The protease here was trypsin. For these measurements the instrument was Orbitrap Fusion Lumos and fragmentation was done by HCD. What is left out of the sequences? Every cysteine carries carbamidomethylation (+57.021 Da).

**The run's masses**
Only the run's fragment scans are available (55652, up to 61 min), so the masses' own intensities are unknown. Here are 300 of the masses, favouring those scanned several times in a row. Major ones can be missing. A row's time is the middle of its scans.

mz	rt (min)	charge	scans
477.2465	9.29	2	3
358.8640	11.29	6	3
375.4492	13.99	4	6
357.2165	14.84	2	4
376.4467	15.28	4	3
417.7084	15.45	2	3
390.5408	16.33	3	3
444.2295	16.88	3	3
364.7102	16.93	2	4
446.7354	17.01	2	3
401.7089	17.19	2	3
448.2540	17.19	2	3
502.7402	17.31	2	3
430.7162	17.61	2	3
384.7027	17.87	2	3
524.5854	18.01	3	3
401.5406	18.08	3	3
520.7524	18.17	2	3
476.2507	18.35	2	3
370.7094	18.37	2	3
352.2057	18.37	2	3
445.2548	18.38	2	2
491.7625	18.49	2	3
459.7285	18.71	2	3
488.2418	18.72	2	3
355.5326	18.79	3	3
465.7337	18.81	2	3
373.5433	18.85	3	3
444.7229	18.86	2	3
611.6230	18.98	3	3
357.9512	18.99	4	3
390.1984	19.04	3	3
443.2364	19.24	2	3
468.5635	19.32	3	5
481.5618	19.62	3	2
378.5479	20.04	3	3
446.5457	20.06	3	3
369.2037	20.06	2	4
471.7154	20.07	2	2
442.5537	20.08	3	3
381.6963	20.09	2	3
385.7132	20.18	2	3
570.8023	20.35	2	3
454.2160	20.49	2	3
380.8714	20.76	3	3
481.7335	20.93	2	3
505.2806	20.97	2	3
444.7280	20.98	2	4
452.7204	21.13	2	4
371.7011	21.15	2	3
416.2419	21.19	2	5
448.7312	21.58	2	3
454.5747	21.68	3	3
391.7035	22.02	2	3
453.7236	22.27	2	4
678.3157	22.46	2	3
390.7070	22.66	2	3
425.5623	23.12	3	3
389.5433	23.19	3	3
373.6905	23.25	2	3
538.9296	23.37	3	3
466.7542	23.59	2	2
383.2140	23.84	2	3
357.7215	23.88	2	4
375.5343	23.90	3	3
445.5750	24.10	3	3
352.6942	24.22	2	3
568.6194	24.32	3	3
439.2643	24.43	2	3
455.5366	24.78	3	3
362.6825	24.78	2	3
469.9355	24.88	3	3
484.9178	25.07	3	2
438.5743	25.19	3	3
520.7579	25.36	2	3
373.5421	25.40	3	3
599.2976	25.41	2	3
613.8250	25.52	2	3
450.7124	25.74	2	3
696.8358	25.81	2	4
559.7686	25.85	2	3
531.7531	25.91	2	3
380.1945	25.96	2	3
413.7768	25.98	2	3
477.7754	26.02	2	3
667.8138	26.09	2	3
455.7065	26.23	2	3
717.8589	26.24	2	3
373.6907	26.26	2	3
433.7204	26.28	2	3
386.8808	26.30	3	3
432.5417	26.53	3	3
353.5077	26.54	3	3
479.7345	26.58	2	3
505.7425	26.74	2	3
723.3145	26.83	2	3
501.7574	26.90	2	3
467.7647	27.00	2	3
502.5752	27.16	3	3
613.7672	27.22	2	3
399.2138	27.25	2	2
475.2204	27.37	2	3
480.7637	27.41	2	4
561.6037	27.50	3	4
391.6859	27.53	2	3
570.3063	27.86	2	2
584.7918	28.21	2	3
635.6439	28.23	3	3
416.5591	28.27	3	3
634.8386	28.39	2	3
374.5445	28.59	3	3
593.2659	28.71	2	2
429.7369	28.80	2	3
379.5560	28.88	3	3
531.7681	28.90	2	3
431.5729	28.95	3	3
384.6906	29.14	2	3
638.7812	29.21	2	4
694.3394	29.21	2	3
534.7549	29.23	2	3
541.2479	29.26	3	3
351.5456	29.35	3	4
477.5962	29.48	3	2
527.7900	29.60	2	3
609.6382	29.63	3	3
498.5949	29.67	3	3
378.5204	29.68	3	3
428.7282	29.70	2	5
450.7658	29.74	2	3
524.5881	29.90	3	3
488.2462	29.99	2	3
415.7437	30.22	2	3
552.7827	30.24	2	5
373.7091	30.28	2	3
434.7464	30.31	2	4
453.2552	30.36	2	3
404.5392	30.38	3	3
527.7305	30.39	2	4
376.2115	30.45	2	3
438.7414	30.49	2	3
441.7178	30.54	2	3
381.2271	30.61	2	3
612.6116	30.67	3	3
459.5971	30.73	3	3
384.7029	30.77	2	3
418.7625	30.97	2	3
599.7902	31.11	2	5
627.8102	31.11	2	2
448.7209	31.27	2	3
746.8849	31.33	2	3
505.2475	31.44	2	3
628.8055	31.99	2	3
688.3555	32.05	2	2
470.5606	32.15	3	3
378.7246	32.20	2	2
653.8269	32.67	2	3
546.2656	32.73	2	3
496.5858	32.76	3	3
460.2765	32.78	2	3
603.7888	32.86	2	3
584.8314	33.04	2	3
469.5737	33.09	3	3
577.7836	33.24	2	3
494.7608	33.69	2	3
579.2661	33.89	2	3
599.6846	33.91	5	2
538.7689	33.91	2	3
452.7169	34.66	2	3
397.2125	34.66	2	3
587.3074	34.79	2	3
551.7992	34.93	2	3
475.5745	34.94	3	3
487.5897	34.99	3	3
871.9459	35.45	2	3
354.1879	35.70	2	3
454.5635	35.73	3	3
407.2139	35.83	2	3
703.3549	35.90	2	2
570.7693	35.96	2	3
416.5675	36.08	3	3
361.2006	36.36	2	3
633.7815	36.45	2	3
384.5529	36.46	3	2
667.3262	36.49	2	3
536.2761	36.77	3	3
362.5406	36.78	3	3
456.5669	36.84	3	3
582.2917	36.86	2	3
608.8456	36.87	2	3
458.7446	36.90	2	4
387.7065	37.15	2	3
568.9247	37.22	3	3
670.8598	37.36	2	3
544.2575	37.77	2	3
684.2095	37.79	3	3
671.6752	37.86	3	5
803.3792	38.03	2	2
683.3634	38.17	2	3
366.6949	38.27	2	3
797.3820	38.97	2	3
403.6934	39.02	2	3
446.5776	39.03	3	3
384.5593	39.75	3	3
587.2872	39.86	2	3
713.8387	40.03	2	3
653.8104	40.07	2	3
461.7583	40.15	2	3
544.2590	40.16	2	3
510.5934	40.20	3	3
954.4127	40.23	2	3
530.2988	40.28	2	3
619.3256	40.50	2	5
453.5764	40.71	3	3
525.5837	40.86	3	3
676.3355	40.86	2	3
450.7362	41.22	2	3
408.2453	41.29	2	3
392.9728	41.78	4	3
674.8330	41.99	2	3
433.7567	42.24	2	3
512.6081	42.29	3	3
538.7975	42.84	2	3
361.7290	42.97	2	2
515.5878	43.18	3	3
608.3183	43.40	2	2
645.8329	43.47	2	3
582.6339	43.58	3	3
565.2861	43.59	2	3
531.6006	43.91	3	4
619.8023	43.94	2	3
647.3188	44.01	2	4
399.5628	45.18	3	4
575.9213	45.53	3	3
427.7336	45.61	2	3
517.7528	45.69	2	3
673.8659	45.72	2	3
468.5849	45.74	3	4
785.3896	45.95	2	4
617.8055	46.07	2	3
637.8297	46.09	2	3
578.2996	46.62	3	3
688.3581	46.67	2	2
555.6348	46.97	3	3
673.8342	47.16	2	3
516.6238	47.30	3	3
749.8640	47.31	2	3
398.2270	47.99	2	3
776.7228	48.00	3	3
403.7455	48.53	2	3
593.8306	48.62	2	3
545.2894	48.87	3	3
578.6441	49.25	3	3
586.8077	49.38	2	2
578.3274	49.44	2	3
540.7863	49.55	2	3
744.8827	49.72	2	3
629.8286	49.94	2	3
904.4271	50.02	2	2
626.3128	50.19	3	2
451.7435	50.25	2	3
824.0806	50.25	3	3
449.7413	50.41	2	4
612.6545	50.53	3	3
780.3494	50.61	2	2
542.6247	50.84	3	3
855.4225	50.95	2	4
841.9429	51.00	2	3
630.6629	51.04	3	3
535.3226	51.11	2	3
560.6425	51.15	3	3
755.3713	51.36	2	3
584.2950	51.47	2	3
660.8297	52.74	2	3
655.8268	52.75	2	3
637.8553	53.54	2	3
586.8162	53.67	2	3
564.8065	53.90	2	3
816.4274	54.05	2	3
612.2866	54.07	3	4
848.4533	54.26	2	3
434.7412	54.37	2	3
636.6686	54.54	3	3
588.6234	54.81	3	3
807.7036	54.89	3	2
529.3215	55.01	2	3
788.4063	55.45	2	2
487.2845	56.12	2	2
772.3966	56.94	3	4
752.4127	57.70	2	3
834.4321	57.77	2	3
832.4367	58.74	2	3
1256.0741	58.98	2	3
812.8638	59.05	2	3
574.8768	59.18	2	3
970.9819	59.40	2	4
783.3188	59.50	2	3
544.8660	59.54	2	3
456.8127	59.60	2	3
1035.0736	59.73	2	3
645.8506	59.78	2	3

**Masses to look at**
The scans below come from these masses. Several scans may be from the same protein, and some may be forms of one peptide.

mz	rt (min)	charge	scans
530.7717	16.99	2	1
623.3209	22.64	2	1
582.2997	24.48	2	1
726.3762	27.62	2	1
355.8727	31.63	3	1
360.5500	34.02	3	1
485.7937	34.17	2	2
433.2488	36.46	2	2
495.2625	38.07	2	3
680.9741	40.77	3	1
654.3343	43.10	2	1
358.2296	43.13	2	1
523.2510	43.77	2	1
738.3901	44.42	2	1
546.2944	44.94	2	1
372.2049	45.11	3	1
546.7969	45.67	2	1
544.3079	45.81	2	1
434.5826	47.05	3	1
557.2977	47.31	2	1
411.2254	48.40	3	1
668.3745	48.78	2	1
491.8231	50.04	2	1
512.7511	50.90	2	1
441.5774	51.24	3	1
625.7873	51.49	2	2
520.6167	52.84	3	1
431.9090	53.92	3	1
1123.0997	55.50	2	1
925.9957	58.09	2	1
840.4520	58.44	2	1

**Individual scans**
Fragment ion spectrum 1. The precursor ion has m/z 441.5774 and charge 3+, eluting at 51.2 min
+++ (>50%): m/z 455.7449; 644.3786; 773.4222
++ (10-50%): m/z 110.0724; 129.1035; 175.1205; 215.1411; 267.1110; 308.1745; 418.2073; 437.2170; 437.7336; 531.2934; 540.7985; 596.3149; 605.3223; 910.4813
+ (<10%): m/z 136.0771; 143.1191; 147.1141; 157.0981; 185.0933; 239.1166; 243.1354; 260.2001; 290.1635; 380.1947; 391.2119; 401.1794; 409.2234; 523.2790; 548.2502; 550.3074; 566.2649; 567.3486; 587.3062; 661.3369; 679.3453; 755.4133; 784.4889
Assigned peaks: immonium H = 110.0724, y1+ = 175.1205, a2+ = 215.1411, internal HE-CO = 239.1166, b2+ = 243.1354, internal HE = 267.1110, internal GIH = 308.1745, internal IHE = 380.1947, y3-NH3+ = 401.1794, y3+ = 418.2073, internal EGIH = 437.2170, y7++ = 455.7449, y4+ = 531.2934, y9++ = 540.7985, b5+ = 550.3074, y10-H2O++ = 596.3149, y10++ = 605.3223, y5+ = 644.3786, b6-H2O+ = 661.3369, b6+ = 679.3453, y6-H2O+ = 755.4133, y6+ = 773.4222, y7+ = 910.4813
Putative peptide: LEGIHELINER
How sure: 99%

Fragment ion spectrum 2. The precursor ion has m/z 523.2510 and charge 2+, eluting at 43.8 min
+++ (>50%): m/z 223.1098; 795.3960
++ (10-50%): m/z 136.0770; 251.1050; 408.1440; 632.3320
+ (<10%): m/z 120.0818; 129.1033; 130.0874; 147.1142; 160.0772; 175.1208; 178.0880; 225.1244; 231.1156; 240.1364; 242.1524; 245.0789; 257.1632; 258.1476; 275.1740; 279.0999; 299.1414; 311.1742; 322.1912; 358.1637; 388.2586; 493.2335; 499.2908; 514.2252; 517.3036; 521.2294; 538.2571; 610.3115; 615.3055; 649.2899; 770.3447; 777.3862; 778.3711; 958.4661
Assigned peaks: y1-H2O+ = 129.1033, y1-NH3+ = 130.0874, immonium Y = 136.0770, y1+ = 147.1142, a2+ = 223.1098, internal LQ = 242.1524, internal DE = 245.0789, b2+ = 251.1050, y2-H2O+ = 257.1632, y2-NH3+ = 258.1476, y2+ = 275.1740, internal YD = 279.0999, internal DEL = 358.1637, y3+ = 388.2586, internal YDE = 408.1440, y4-H2O+ = 499.2908, y4+ = 517.3036, internal YDEL = 521.2294, y5-NH3+ = 615.3055, y5+ = 632.3320, y6-H2O+ = 777.3862, y6-NH3+ = 778.3711, y6+ = 795.3960, y7+ = 958.4661
Putative peptide: SYYDELQK
How sure: 99%

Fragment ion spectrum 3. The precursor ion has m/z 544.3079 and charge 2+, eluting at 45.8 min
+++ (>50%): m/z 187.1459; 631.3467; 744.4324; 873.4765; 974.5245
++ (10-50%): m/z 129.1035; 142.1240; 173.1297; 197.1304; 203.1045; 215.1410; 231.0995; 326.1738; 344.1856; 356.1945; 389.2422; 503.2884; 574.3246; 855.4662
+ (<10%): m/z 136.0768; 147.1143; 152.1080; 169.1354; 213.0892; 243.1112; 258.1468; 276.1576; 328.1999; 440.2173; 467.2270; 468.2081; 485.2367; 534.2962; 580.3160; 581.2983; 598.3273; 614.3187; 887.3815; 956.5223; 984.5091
Assigned peaks: y1-H2O+ = 129.1035, y1+ = 147.1143, a2+ = 187.1459, b2-H2O+ = 197.1304, internal TE-CO = 203.1045, internal TE-H2O = 213.0892, b2+ = 215.1410, internal TE = 231.0995, internal GAN = 243.1112, y2-H2O+ = 258.1468, y2+ = 276.1576, b3-H2O+ = 326.1738, b3+ = 344.1856, internal IGAN = 356.1945, y3+ = 389.2422, y4+ = 503.2884, y5+ = 574.3246, y6-NH3+ = 614.3187, y6+ = 631.3467, y7+ = 744.4324, y8-H2O+ = 855.4662, y8+ = 873.4765, y9-H2O+ = 956.5223, y9+ = 974.5245
Putative peptide: ITEIGANLEK
How sure: 99%

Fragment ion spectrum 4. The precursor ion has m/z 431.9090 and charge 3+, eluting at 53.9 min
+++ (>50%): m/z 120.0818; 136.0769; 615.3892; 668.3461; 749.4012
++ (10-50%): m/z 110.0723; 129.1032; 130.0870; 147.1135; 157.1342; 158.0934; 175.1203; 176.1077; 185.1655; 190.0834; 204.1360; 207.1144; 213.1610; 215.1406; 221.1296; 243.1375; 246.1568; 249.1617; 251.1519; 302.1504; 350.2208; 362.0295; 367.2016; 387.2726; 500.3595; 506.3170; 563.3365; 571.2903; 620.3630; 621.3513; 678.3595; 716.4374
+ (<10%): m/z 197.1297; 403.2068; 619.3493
Assigned peaks: immonium H = 110.0723, immonium F = 120.0818, y1-H2O+ = 129.1032, y1-NH3+ = 130.0870, immonium Y = 136.0769, y1+ = 147.1135, y2+ = 204.1360, a2+ = 249.1617, internal PGF = 302.1504, internal VLH = 350.2208, y3+ = 367.2016, y7++ = 403.2068, y5+ = 571.2903, y6+ = 668.3461
Putative peptide: YLVLHPGFYGK
How sure: 99%
Probable second peptide in the scan: FTDILVR (2+, m/z 432.26): y1+ = 175.1203, y3+ = 387.2726, y4+ = 500.3595, y5+ = 615.3892, y6+ = 716.4374

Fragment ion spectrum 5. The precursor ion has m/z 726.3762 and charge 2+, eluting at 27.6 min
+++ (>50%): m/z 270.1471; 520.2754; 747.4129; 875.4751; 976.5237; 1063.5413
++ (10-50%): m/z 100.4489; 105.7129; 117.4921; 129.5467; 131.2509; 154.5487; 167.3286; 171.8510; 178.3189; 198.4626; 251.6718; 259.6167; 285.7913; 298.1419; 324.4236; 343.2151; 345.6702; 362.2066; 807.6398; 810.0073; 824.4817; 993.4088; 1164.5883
Assigned peaks: b3-H2O+ = 270.1471, y3+ = 362.2066, y5+ = 520.2754, y7+ = 747.4129, y8+ = 875.4751, y9+ = 976.5237, y10+ = 1063.5413, y11+ = 1164.5883
Putative peptide: SSLTSTQVQSASQK
How sure: 99%

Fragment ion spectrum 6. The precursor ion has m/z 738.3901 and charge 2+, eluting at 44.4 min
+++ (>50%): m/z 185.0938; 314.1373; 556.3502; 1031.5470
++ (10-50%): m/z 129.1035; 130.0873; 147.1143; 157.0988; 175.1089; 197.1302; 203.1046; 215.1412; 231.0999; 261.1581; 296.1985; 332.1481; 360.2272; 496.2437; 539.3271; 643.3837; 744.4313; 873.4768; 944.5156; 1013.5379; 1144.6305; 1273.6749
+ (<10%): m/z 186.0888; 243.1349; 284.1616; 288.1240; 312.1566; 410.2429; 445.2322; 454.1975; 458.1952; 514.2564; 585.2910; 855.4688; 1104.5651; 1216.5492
Assigned peaks: y1-H2O+ = 129.1035, y1-NH3+ = 130.0873, y1+ = 147.1143, a2+ = 175.1089, b2-H2O+ = 185.0938, internal PV = 197.1302, b2+ = 203.1046, internal EL-CO = 215.1412, internal TE = 231.0999, internal EL = 243.1349, y2+ = 261.1581, internal SPV = 284.1616, internal SAE = 288.1240, internal PVV = 296.1985, b3-H2O+ = 314.1373, b3+ = 332.1481, y3+ = 360.2272, internal PVVN = 410.2429, b4+ = 445.2322, b5-H2O+ = 514.2564, y5-NH3+ = 539.3271, y5+ = 556.3502, b6-H2O+ = 585.2910, y6+ = 643.3837, y7+ = 744.4313, y8-H2O+ = 855.4688, y8+ = 873.4768, y9+ = 944.5156, y10-H2O+ = 1013.5379, y10+ = 1031.5470, y11+ = 1144.6305, y12+ = 1273.6749
Putative peptide: TTELSAETSPVVNK
How sure: 99%

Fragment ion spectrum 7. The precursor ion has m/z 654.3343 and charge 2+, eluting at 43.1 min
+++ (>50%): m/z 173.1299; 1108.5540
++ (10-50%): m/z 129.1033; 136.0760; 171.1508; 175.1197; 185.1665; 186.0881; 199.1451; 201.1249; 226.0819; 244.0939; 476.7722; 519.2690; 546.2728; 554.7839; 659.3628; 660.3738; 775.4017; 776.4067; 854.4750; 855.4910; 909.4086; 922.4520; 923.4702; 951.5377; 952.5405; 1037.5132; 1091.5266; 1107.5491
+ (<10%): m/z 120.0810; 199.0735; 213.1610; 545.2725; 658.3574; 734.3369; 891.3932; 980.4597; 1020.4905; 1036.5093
Assigned peaks: immonium F = 120.0810, y1-H2O+ = 129.1033, a2+ = 173.1299, b2+ = 201.1249, y9-H2O++ = 545.2725, y5+ = 660.3738, y6+ = 775.4017, y7+ = 922.4520, y8+ = 1036.5093, y9+ = 1107.5491
Putative peptide: SIANFDEEVRK
How sure: 90%

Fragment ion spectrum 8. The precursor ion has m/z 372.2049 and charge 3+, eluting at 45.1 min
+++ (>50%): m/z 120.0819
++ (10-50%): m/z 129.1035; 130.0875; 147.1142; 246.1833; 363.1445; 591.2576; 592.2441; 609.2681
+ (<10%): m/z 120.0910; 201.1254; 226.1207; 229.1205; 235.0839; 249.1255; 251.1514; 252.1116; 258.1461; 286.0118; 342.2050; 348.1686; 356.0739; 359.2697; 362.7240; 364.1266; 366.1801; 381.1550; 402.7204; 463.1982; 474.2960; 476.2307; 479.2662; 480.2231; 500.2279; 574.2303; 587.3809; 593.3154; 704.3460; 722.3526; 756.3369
Assigned peaks: immonium F = 120.0819, y1-H2O+ = 129.1035, y1-NH3+ = 130.0875, y1+ = 147.1142, internal LD-CO = 201.1254, internal LD = 229.1205, y2+ = 246.1833, a2+ = 249.1255, internal HL = 251.1514, internal NH = 252.1116, internal LDI = 342.2050, y3+ = 359.2697, y6++ = 362.7240, internal ENH-H2O = 363.1445, internal HLD = 366.1801, internal ENH = 381.1550, y4+ = 474.2960, b8-NH3++ = 476.2307, internal HLDI = 479.2662, internal NHLD = 480.2231, y5+ = 587.3809, b6+ = 756.3369
Putative peptide: FENHLDIVK
How sure: 99%

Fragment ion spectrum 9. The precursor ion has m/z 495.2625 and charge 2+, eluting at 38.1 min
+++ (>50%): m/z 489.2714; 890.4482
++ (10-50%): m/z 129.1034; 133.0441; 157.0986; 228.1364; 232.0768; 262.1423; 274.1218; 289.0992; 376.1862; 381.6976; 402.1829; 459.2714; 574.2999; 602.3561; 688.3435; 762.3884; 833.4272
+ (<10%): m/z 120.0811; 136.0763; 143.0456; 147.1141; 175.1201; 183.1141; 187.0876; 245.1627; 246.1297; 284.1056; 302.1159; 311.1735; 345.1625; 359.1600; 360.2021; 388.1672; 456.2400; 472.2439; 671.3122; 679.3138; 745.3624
Assigned peaks: a2+ = 129.1034, immonium C(cam) = 133.0441, y1+ = 147.1141, b2+ = 157.0986, b3+ = 228.1364, internal AC = 232.0768, y2+ = 262.1423, internal GAC = 289.0992, internal ACI = 345.1625, y3-NH3+ = 359.1600, y3+ = 376.1862, y6++ = 381.6976, b4+ = 388.1672, internal GACI = 402.1829, y4-NH3+ = 472.2439, y4+ = 489.2714, y5+ = 602.3561, y6-NH3+ = 745.3624, y6+ = 762.3884, y7+ = 833.4272, y8+ = 890.4482
Putative peptide: VGACIINDK
How sure: 99%

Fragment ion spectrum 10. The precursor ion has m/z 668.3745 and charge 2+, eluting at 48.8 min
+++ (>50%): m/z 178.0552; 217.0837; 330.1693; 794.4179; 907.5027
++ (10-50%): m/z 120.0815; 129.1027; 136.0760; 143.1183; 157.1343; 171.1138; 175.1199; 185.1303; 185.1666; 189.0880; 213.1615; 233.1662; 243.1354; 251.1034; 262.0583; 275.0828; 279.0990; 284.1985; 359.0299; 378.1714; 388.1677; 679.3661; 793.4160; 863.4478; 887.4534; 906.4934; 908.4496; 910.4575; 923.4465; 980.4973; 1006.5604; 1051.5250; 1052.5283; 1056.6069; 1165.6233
Assigned peaks: y1-H2O+ = 129.1027, a2+ = 189.0880, b2+ = 217.0837, b3+ = 330.1693, y7+ = 679.3661, y8+ = 793.4160, y8+ 13C = 794.4179, y9+ = 906.4934, y9+ 13C = 907.5027
Putative peptide: SEIVLNSSSTGIK with an M+1 precursor
How sure: 85%

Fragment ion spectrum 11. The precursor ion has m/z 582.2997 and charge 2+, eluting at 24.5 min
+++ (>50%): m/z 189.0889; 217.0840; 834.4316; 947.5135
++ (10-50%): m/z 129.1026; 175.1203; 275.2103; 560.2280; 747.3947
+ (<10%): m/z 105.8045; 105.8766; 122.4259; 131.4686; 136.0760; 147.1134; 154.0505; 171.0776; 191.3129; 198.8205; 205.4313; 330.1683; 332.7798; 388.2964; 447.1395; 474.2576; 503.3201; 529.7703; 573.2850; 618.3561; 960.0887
Assigned peaks: y1-H2O+ = 129.1026, y1+ = 147.1134, a2+ = 189.0889, b2+ = 217.0840, y2+ = 275.2103, b3+ = 330.1683, y3+ = 388.2964, internal SEDD = 447.1395, y8++ = 474.2576, y4+ = 503.3201, y9-H2O++ = 529.7703, precursor-H2O++ = 573.2850, y5+ = 618.3561, y6+ = 747.3947, y7+ = 834.4316, y8+ = 947.5135
Putative peptide: SEISEDDIKK
How sure: 99%

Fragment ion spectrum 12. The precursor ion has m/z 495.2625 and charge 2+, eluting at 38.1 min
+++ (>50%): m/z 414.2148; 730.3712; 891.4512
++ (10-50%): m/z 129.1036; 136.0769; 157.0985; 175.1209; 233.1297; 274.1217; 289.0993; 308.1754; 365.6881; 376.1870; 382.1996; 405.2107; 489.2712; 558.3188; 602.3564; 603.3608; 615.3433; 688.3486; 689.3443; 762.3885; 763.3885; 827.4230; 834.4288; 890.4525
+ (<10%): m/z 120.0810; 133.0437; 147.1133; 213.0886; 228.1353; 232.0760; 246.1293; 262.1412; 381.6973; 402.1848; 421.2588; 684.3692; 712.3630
Same precursor as scan 9 and at about the same time. Recurring here: that scan's y1+, y2+, y3+, y4+, y5+, y6+, y6++ and y8+.
Assigned peaks: a2+ = 129.1036, immonium C(cam) = 133.0437, y1+ = 147.1133, b2+ = 157.0985, b3+ = 228.1353, y2+ = 262.1412, internal GAC = 289.0993, y3+ = 376.1870, y6++ = 381.6973, internal GACI = 402.1848, y4+ = 489.2712, y5+ = 602.3564, y6+ = 762.3885, y8+ = 890.4525
Putative peptide: VGACIINDK
How sure: 99%

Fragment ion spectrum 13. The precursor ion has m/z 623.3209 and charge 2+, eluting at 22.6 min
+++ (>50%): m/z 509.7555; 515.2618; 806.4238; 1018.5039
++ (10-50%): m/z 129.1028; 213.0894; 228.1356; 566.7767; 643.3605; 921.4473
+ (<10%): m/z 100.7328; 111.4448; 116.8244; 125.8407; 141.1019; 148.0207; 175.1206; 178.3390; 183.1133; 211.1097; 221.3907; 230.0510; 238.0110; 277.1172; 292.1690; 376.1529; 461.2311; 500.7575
Assigned peaks: y1+ = 175.1206, b2-NH3+ = 211.1097, internal PD = 213.0894, b2+ = 228.1356, internal YK = 292.1690, internal PDY = 376.1529, y7++ = 461.2311, y8++ = 509.7555, y4+ = 515.2618, y9++ = 566.7767, y5+ = 643.3605, y6+ = 806.4238, y7+ = 921.4473, y8+ = 1018.5039
Putative peptide: INPDYKPNER
How sure: 99%

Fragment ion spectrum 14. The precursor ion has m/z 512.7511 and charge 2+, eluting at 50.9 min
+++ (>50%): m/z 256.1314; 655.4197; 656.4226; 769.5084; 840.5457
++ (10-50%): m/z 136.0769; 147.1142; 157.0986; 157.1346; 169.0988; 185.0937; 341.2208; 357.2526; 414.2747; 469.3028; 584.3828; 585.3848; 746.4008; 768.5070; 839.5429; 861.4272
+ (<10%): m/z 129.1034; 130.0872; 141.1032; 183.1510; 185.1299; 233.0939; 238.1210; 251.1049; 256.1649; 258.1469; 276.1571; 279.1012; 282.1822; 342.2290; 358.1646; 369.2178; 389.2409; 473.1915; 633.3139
Assigned peaks: y1-H2O+ = 129.1034, y1-NH3+ = 130.0872, immonium Y = 136.0769, y1+ = 147.1142, a2+ = 251.1049, y2-H2O+ = 258.1469, y2+ = 276.1571, b2+ = 279.1012, y3+ = 389.2409, y5+ = 633.3139, y6+ = 746.4008, y7+ = 861.4272
Putative peptide: YDLDEIEK
How sure: 90%

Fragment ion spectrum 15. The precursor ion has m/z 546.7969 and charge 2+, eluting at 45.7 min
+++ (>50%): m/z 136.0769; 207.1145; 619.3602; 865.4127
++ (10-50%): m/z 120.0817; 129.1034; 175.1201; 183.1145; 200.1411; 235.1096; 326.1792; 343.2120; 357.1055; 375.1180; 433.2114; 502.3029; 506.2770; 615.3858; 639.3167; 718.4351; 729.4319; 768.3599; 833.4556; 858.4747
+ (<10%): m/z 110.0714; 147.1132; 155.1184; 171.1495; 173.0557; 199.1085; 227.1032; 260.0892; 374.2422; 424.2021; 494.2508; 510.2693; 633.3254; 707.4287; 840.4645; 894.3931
Assigned peaks: y1-H2O+ = 129.1034, immonium Y = 136.0769, y1+ = 147.1132, a2+ = 207.1145, b2+ = 235.1096, y3+ = 374.2422, y5+ = 502.3029, y6+ = 615.3858, y7+ = 729.4319, y8-H2O+ = 840.4645, y8+ = 858.4747
Putative peptide: AYENLGANLK
How sure: 90%
Probable second peptide in the scan: DGSDVIYPAR (2+, m/z 546.77): b2+ = 173.0557, y1+ = 175.1201, b3+ = 260.0892, y3+ = 343.2120, b4+ = 375.1180, y4+ = 506.2770, y5+ = 619.3602, y6+ = 718.4351, y7+ = 833.4556

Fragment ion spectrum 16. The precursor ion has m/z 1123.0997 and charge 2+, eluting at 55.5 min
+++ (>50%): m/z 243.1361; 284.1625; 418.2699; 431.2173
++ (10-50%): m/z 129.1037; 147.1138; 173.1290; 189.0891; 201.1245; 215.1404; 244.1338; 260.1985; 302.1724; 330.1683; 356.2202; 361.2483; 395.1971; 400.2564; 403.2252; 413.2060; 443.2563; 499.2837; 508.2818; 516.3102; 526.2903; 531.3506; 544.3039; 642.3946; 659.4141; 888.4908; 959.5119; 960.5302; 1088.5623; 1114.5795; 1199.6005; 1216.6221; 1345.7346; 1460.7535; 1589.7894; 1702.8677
Assigned peaks: y1-H2O+ = 129.1037, y1+ = 147.1138, internal SI-CO = 173.1290, b2+ = 189.0891, internal SI = 201.1245, internal TL = 215.1404, internal IE = 243.1361, y2+ = 260.1985, b3-H2O+ = 284.1625, b3+ = 302.1724, internal SIE = 330.1683, internal IEL = 356.2202, y3+ = 361.2483, y4-H2O+ = 400.2564, b4-H2O+ = 413.2060, y4+ = 418.2699, b4+ = 431.2173, internal SIEL = 443.2563, a5+ = 516.3102, b5-H2O+ = 526.2903, y5+ = 531.3506, b5+ = 544.3039, y6-NH3+ = 642.3946, y6+ = 659.4141, y8+ = 888.4908, y9+ = 959.5119, y10+ = 1088.5623, precursor-NH3++ = 1114.5795, y11-NH3+ = 1199.6005, y11+ = 1216.6221
Putative peptide: TSIELLEDKQEANDQLGTLK
How sure: 90%

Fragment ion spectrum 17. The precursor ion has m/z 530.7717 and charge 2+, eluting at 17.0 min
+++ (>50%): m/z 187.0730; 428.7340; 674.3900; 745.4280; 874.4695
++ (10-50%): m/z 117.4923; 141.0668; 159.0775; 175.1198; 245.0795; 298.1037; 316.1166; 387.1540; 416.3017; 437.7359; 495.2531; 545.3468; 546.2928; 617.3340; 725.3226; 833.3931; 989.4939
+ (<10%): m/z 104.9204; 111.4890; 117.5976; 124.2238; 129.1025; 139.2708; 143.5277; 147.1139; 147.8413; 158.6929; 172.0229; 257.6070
Assigned peaks: y1-H2O+ = 129.1025, y1+ = 147.1139, a2+ = 159.0775, b2+ = 187.0730, internal DE = 245.0795, b3-H2O+ = 298.1037, b3+ = 316.1166, b4+ = 387.1540, y3+ = 416.3017, y7-H2O++ = 428.7340, y7++ = 437.7359, y8++ = 495.2531, y4+ = 545.3468, y5+ = 674.3900, y6+ = 745.4280, y7+ = 874.4695, y8+ = 989.4939
Putative peptide: ADEAEELRK
How sure: 99%

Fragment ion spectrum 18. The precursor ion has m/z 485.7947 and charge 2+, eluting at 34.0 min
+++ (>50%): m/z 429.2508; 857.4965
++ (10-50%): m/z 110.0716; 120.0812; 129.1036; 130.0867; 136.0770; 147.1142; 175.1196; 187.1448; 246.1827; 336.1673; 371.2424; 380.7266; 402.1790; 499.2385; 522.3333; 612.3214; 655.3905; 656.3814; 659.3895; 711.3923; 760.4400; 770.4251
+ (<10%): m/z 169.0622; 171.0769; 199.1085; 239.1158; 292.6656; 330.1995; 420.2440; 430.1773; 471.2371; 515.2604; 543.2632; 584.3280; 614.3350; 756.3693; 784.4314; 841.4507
Assigned peaks: immonium H = 110.0716, y1-H2O+ = 129.1036, y1-NH3+ = 130.0867, immonium Y = 136.0770, y1+ = 147.1142, internal PT = 199.1085, internal TH = 239.1158, y2+ = 246.1827, y5++ = 330.1995, internal PTH = 336.1673, y6++ = 380.7266, internal THY = 402.1790, y7-H2O++ = 420.2440, y7++ = 429.2508, y4+ = 522.3333, a5+ = 584.3280, b5+ = 612.3214, y5+ = 659.3895, internal PTHYIV = 711.3923, y6+ = 760.4400, y7+ = 857.4965
Putative peptide: IPTHYIVK
How sure: 99%

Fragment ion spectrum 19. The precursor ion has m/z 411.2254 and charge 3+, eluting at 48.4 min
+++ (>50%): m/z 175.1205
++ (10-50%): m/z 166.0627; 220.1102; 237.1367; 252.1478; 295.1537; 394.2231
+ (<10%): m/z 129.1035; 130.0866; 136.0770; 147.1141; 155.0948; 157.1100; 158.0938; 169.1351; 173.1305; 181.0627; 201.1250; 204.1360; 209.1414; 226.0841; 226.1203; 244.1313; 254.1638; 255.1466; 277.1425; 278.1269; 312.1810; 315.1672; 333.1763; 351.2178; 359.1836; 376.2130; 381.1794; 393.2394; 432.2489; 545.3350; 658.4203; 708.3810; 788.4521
Assigned peaks: y1-H2O+ = 129.1035, y1-NH3+ = 130.0866, y1+ = 147.1141, y2+ = 204.1360, b2-H2O+ = 226.0841, y3-H2O+ = 315.1672, y3+ = 333.1763, y4+ = 432.2489, y5+ = 545.3350, y7+ = 788.4521
Putative peptide: ENSLDKLVEGK
How sure: 90%

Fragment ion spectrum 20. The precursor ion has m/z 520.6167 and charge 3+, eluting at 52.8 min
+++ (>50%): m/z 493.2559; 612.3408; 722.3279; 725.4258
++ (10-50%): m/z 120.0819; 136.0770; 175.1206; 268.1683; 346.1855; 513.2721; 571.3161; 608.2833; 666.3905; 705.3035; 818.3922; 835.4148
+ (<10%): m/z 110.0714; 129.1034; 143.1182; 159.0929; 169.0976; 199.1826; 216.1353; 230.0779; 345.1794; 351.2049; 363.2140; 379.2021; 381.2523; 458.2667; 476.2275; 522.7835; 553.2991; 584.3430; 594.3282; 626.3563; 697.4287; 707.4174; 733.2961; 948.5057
Assigned peaks: immonium F = 120.0819, internal PA = 169.0976, y1+ = 175.1206, b2+ = 216.1353, internal ND = 230.0779, internal PAV = 268.1683, b3+ = 345.1794, y3+ = 346.1855, b7++ = 363.2140, internal PAVL = 381.2523, y4-NH3+ = 476.2275, y4+ = 493.2559, b5+ = 513.2721, a6+ = 584.3430, b6-H2O+ = 594.3282, y5+ = 608.2833, b6+ = 612.3408, a7+ = 697.4287, y6-NH3+ = 705.3035, b7-H2O+ = 707.4174, y6+ = 722.3279, b7+ = 725.4258, y7-NH3+ = 818.3922, y7+ = 835.4148, y8+ = 948.5057
Putative peptide: SKEPAVLINDFGNR
How sure: 99%

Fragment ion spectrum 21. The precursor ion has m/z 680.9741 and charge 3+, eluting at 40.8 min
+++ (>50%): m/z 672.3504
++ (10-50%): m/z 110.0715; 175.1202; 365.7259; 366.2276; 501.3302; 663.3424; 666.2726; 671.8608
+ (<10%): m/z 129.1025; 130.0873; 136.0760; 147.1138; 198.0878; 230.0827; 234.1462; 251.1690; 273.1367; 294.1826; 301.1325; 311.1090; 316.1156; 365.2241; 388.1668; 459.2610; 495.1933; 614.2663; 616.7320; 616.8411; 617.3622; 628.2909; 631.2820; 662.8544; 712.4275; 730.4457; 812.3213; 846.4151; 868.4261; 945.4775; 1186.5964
Assigned peaks: immonium H = 110.0715, y1-H2O+ = 129.1025, y1-NH3+ = 130.0873, immonium Y = 136.0760, y1+ = 147.1138, y2+ = 234.1462, a2+ = 273.1367, b2+ = 301.1325, b7++ = 495.1933, b9++ = 616.7320, b10++ = 666.2726, b12++ = 812.3213
Putative peptide: HYYNCHNNEVYEAISK
How sure: 90%

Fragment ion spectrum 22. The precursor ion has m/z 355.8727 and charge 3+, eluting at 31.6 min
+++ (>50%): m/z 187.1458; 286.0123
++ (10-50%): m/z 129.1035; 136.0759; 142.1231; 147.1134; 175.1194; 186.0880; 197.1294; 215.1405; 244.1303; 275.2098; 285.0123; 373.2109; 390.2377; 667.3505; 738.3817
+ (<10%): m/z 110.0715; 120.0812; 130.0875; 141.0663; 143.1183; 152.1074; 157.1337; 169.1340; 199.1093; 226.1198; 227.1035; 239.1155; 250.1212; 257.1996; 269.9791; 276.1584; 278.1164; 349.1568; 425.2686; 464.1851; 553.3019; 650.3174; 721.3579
Assigned peaks: y1-H2O+ = 129.1035, y1-NH3+ = 130.0875, immonium Y = 136.0759, y1+ = 147.1134, internal AN = 186.0880, a2+ = 187.1458, b2-H2O+ = 197.1294, b2+ = 215.1405, internal DK = 244.1303, internal NY-CO = 250.1212, y2-H2O+ = 257.1996, y2+ = 275.2098, internal NY = 278.1164, y3-NH3+ = 373.2109, y3+ = 390.2377, y4+ = 553.3019, y5-NH3+ = 650.3174, y5+ = 667.3505, y6-NH3+ = 721.3579, y6+ = 738.3817
Putative peptide: LTIANYDKK
How sure: 99%

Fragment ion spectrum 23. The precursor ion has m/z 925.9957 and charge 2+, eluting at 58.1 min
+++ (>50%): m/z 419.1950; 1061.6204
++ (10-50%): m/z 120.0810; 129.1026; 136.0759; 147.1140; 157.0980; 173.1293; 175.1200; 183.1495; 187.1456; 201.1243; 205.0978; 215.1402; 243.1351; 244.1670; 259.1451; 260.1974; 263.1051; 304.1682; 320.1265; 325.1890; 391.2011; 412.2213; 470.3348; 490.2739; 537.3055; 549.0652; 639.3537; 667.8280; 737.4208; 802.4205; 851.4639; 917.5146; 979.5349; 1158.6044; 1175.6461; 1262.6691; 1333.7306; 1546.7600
Assigned peaks: immonium F = 120.0810, y1-H2O+ = 129.1026, immonium Y = 136.0759, y1+ = 147.1140, y2+ = 260.1974, internal FGV = 304.1682, internal DFG = 320.1265, internal NPI = 325.1890, a4+ = 391.2011, internal SNPI = 412.2213, b4+ = 419.1950, y4+ = 537.3055, y6+ = 737.4208, y7+ = 851.4639, y10+ = 1175.6461, y11+ = 1262.6691, y12+ = 1333.7306
Putative peptide: VDFGVASNPINSLNYIK
How sure: 99%

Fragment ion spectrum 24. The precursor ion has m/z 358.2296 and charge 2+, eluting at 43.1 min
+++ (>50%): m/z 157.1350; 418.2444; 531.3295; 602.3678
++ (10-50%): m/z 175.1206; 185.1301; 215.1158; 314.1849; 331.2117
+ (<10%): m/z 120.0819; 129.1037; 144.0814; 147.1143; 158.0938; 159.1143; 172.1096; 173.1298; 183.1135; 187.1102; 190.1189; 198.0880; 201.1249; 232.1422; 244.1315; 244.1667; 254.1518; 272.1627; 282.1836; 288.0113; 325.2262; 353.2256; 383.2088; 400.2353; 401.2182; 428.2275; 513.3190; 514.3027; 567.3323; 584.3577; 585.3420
Assigned peaks: a2+ = 157.1350, y1-NH3+ = 158.0938, internal SV-CO = 159.1143, internal LS-CO = 173.1298, y1+ = 175.1206, internal LS-H2O = 183.1135, b2+ = 185.1301, internal SV = 187.1102, internal LS = 201.1249, y2-NH3+ = 215.1158, y2+ = 232.1422, internal SVG = 244.1315, internal ALS-H2O = 254.1518, internal ALS = 272.1627, y3-NH3+ = 314.1849, y3+ = 331.2117, y4-H2O+ = 400.2353, y4-NH3+ = 401.2182, y4+ = 418.2444, y5-H2O+ = 513.3190, y5-NH3+ = 514.3027, y5+ = 531.3295, y6-H2O+ = 584.3577, y6-NH3+ = 585.3420, y6+ = 602.3678
Putative peptide: IALSVGR
How sure: 99%

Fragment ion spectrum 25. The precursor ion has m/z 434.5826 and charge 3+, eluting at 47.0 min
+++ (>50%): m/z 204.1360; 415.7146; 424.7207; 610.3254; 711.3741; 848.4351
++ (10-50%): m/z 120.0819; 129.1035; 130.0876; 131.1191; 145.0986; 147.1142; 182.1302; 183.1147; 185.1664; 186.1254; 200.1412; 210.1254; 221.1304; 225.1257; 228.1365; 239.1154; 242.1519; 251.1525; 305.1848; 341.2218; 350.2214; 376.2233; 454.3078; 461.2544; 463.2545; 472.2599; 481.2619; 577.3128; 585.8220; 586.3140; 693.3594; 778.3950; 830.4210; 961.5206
Assigned peaks: immonium F = 120.0819, y1-H2O+ = 129.1035, y1-NH3+ = 130.0876, y1+ = 147.1142, y2-H2O+ = 186.1254, internal QV-CO = 200.1412, y2+ = 204.1360, b2-NH3+ = 225.1257, internal QV = 228.1365, internal HT = 239.1154, b2+ = 242.1519, internal LH = 251.1525, y3+ = 305.1848, b3+ = 341.2218, internal VLH = 350.2214, y4+ = 376.2233, y8-H2O++ = 415.7146, y8++ = 424.7207, b4+ = 454.3078, y5+ = 463.2545, y9-H2O++ = 472.2599, y9++ = 481.2619, y11-H2O++ = 585.8220, y11-NH3++ = 586.3140, y6+ = 610.3254, y7-H2O+ = 693.3594, y7+ = 711.3741, y8-H2O+ = 830.4210, y8+ = 848.4351, y9+ = 961.5206
Putative peptide: IQVLHTFSATGK
How sure: 99%

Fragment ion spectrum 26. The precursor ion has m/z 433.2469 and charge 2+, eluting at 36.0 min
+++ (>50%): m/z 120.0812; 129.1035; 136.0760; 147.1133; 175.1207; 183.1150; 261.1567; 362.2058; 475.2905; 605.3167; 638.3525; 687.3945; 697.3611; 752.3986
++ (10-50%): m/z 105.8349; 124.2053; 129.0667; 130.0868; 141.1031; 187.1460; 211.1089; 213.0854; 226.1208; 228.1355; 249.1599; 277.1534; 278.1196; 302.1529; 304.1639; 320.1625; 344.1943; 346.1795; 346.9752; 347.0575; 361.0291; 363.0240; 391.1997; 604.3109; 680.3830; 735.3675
Assigned peaks: y1-H2O+ = 129.1035, y1-NH3+ = 130.0868, immonium Y = 136.0760, y1+ = 147.1133, b2-NH3+ = 211.1089, b2+ = 228.1355, y2+ = 261.1567, y3-H2O+ = 344.1943, y3+ = 362.2058, b3+ = 391.1997, y4+ = 475.2905, y5+ = 638.3525, y6-NH3+ = 735.3675, y6+ = 752.3986
Putative peptide: LNYLTNK
How sure: 99%

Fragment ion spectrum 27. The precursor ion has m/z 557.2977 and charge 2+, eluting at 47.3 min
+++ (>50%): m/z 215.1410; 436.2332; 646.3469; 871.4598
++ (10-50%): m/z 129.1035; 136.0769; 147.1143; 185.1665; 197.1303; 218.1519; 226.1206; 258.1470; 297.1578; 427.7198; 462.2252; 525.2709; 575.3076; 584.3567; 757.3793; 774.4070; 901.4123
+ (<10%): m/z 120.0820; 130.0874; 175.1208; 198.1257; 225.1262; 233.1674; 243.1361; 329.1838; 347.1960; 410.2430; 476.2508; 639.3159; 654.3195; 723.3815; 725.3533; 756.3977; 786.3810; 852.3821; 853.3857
Assigned peaks: y1-H2O+ = 129.1035, y1-NH3+ = 130.0874, y1+ = 147.1143, internal PQ-CO = 198.1257, a2+ = 215.1410, y2+ = 218.1519, b2-H2O+ = 225.1262, internal PQ = 226.1206, b2+ = 243.1361, internal PQA = 297.1578, y3-H2O+ = 329.1838, y3+ = 347.1960, internal LPQA = 410.2430, y8-NH3++ = 427.7198, y8++ = 436.2332, y4+ = 462.2252, internal PQALD = 525.2709, y5+ = 575.3076, y6+ = 646.3469, internal PQALDE = 654.3195, y7-H2O+ = 756.3977, y7-NH3+ = 757.3793, y7+ = 774.4070, y8+ = 871.4598
Putative peptide: ELPQALDEAK
How sure: 99%

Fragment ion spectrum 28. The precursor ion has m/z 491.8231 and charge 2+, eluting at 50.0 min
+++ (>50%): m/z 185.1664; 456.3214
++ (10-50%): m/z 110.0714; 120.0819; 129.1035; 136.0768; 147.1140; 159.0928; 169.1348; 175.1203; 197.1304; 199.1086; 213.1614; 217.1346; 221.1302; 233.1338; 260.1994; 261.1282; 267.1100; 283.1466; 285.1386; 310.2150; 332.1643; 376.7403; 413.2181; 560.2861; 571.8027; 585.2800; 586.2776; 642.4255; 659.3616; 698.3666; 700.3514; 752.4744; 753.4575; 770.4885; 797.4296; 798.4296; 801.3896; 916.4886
Assigned peaks: y1-H2O+ = 129.1035, y1+ = 147.1140, internal VP-CO = 169.1348, a2+ = 185.1664, internal VP = 197.1304, b2+ = 213.1614, y2+ = 260.1994, internal PVI = 310.2150, y7-H2O++ = 376.7403, y4+ = 456.3214, y6+ = 642.4255, y7-H2O+ = 752.4744, y7-NH3+ = 753.4575, y7+ = 770.4885
Putative peptide: VIQSVPVIK
How sure: 99%
Probable second peptide in the scan: M[Oxidation]IAPEGSLVFHEK (3+, m/z 491.92): b2+ = 261.1282, b3+ = 332.1643, y3+ = 413.2181, y4+ = 560.2861, y5+ = 659.3616

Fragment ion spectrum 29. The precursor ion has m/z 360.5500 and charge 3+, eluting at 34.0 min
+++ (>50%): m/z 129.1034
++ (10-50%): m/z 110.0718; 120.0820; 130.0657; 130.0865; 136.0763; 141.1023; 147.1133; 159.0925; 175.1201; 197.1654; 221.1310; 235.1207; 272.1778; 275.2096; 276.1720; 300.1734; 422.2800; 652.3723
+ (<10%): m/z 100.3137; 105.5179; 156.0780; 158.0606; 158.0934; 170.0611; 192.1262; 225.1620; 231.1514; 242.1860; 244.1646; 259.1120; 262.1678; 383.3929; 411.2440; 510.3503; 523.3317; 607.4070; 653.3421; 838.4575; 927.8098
Assigned peaks: immonium F = 120.0820, y1-H2O+ = 129.1034, y1-NH3+ = 130.0865, y1+ = 147.1133, immonium W = 159.0925, b2-NH3+ = 225.1620, b2+ = 242.1860, y4++ = 262.1678, y2+ = 275.2096, b3-NH3+ = 411.2440, y3+ = 422.2800, y4+ = 523.3317, y5+ = 652.3723, y6+ = 838.4575
Putative peptide: KLWETFKK
How sure: 99%

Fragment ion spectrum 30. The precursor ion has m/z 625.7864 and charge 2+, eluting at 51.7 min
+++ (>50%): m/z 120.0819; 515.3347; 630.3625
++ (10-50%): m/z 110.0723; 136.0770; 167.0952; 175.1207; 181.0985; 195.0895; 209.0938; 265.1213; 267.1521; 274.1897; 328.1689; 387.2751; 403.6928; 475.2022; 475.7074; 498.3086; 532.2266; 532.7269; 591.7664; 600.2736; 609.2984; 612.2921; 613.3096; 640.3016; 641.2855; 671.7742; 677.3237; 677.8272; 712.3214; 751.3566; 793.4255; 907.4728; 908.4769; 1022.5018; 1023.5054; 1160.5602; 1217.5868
Assigned peaks: immonium F = 120.0819, immonium Y = 136.0770, a2+ = 265.1213, y5+ = 641.2855, y6+ = 712.3214
Putative peptide: EYFVAEYSDK
How sure: 60%

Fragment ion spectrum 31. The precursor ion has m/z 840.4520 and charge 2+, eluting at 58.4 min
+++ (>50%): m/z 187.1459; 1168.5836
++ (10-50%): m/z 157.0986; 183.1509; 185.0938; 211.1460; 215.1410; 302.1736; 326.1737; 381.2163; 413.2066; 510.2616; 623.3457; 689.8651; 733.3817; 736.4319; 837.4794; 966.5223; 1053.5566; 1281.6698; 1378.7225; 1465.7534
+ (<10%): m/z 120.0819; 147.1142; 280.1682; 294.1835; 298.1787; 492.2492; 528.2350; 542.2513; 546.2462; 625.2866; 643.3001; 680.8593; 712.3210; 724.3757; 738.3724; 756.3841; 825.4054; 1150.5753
Assigned peaks: immonium F = 120.0819, y1+ = 147.1142, internal SP-CO = 157.0986, internal PL-CO = 183.1509, internal SP = 185.0938, a2+ = 187.1459, internal PL = 211.1460, b2+ = 215.1410, internal ISP-H2O = 280.1682, y2+ = 294.1835, internal ISP = 298.1787, b3+ = 302.1736, internal PLD = 326.1737, y3+ = 381.2163, internal SPLD = 413.2066, y4-H2O+ = 492.2492, y4+ = 510.2616, internal PLDSE = 542.2513, y5+ = 623.3457, internal PLDSET = 643.3001, y12-H2O++ = 680.8593, y12++ = 689.8651, y13-H2O++ = 724.3757, y13++ = 733.3817, y6+ = 736.4319, b8-H2O+ = 825.4054, y7+ = 837.4794, y8+ = 966.5223, y9+ = 1053.5566, y10-H2O+ = 1150.5753, y10+ = 1168.5836, y11+ = 1281.6698, y12+ = 1378.7225, y13+ = 1465.7534
Putative peptide: TISPLDSETIIESFK
How sure: 99%

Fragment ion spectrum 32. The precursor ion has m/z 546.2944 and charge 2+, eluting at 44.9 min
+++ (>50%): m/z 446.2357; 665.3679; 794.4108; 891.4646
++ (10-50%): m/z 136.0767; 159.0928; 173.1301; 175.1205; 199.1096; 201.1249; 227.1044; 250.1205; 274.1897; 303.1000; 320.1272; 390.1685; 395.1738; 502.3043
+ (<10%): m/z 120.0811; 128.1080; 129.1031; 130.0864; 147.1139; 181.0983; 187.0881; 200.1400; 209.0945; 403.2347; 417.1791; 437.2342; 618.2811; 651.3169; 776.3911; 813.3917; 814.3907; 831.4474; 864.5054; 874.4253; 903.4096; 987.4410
Assigned peaks: immonium Y = 136.0767, a2+ = 173.1301, y1+ = 175.1205, internal TP-H2O = 181.0983, internal TP = 199.1096, b2+ = 201.1249, internal PE-H2O = 209.0945, internal PE = 227.1044, y2+ = 274.1897, internal PEY = 390.1685, y3+ = 403.2347, y7-H2O++ = 437.2342, y7++ = 446.2357, y4+ = 502.3043, internal PEYVQ[Deamidated] = 618.2811, y5+ = 665.3679, y6+ = 794.4108, y7+ = 891.4646
Putative peptide: VTPEYVQ[Deamidated]VR
How sure: 99%

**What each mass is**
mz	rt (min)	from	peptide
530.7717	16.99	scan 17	ADEAEELRK
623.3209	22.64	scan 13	INPDYKPNER
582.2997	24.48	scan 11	SEISEDDIKK
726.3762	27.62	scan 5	SSLTSTQVQSASQK
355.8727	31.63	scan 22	LTIANYDKK
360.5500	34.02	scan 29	KLWETFKK
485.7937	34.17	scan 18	IPTHYIVK
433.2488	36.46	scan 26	LNYLTNK
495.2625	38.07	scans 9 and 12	VGACIINDK
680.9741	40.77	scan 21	HYYNCHNNEVYEAISK
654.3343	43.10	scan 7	SIANFDEEVRK
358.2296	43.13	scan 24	IALSVGR
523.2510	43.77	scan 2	SYYDELQK
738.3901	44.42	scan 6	TTELSAETSPVVNK
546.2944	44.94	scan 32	VTPEYVQ[Deamidated]VR
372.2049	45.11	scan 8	FENHLDIVK
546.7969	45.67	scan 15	AYENLGANLK
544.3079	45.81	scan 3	ITEIGANLEK
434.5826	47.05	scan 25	IQVLHTFSATGK
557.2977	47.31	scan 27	ELPQALDEAK
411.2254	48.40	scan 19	ENSLDKLVEGK
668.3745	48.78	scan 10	SEIVLNSSSTGIK with an M+1 precursor
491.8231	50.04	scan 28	VIQSVPVIK
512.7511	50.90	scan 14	YDLDEIEK
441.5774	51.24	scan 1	LEGIHELINER
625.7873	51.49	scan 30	EYFVAEYSDK (uncertain)
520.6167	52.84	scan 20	SKEPAVLINDFGNR
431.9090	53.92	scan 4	YLVLHPGFYGK
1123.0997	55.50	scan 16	TSIELLEDKQEANDQLGTLK
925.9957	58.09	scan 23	VDFGVASNPINSLNYIK
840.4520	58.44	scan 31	TISPLDSETIIESFK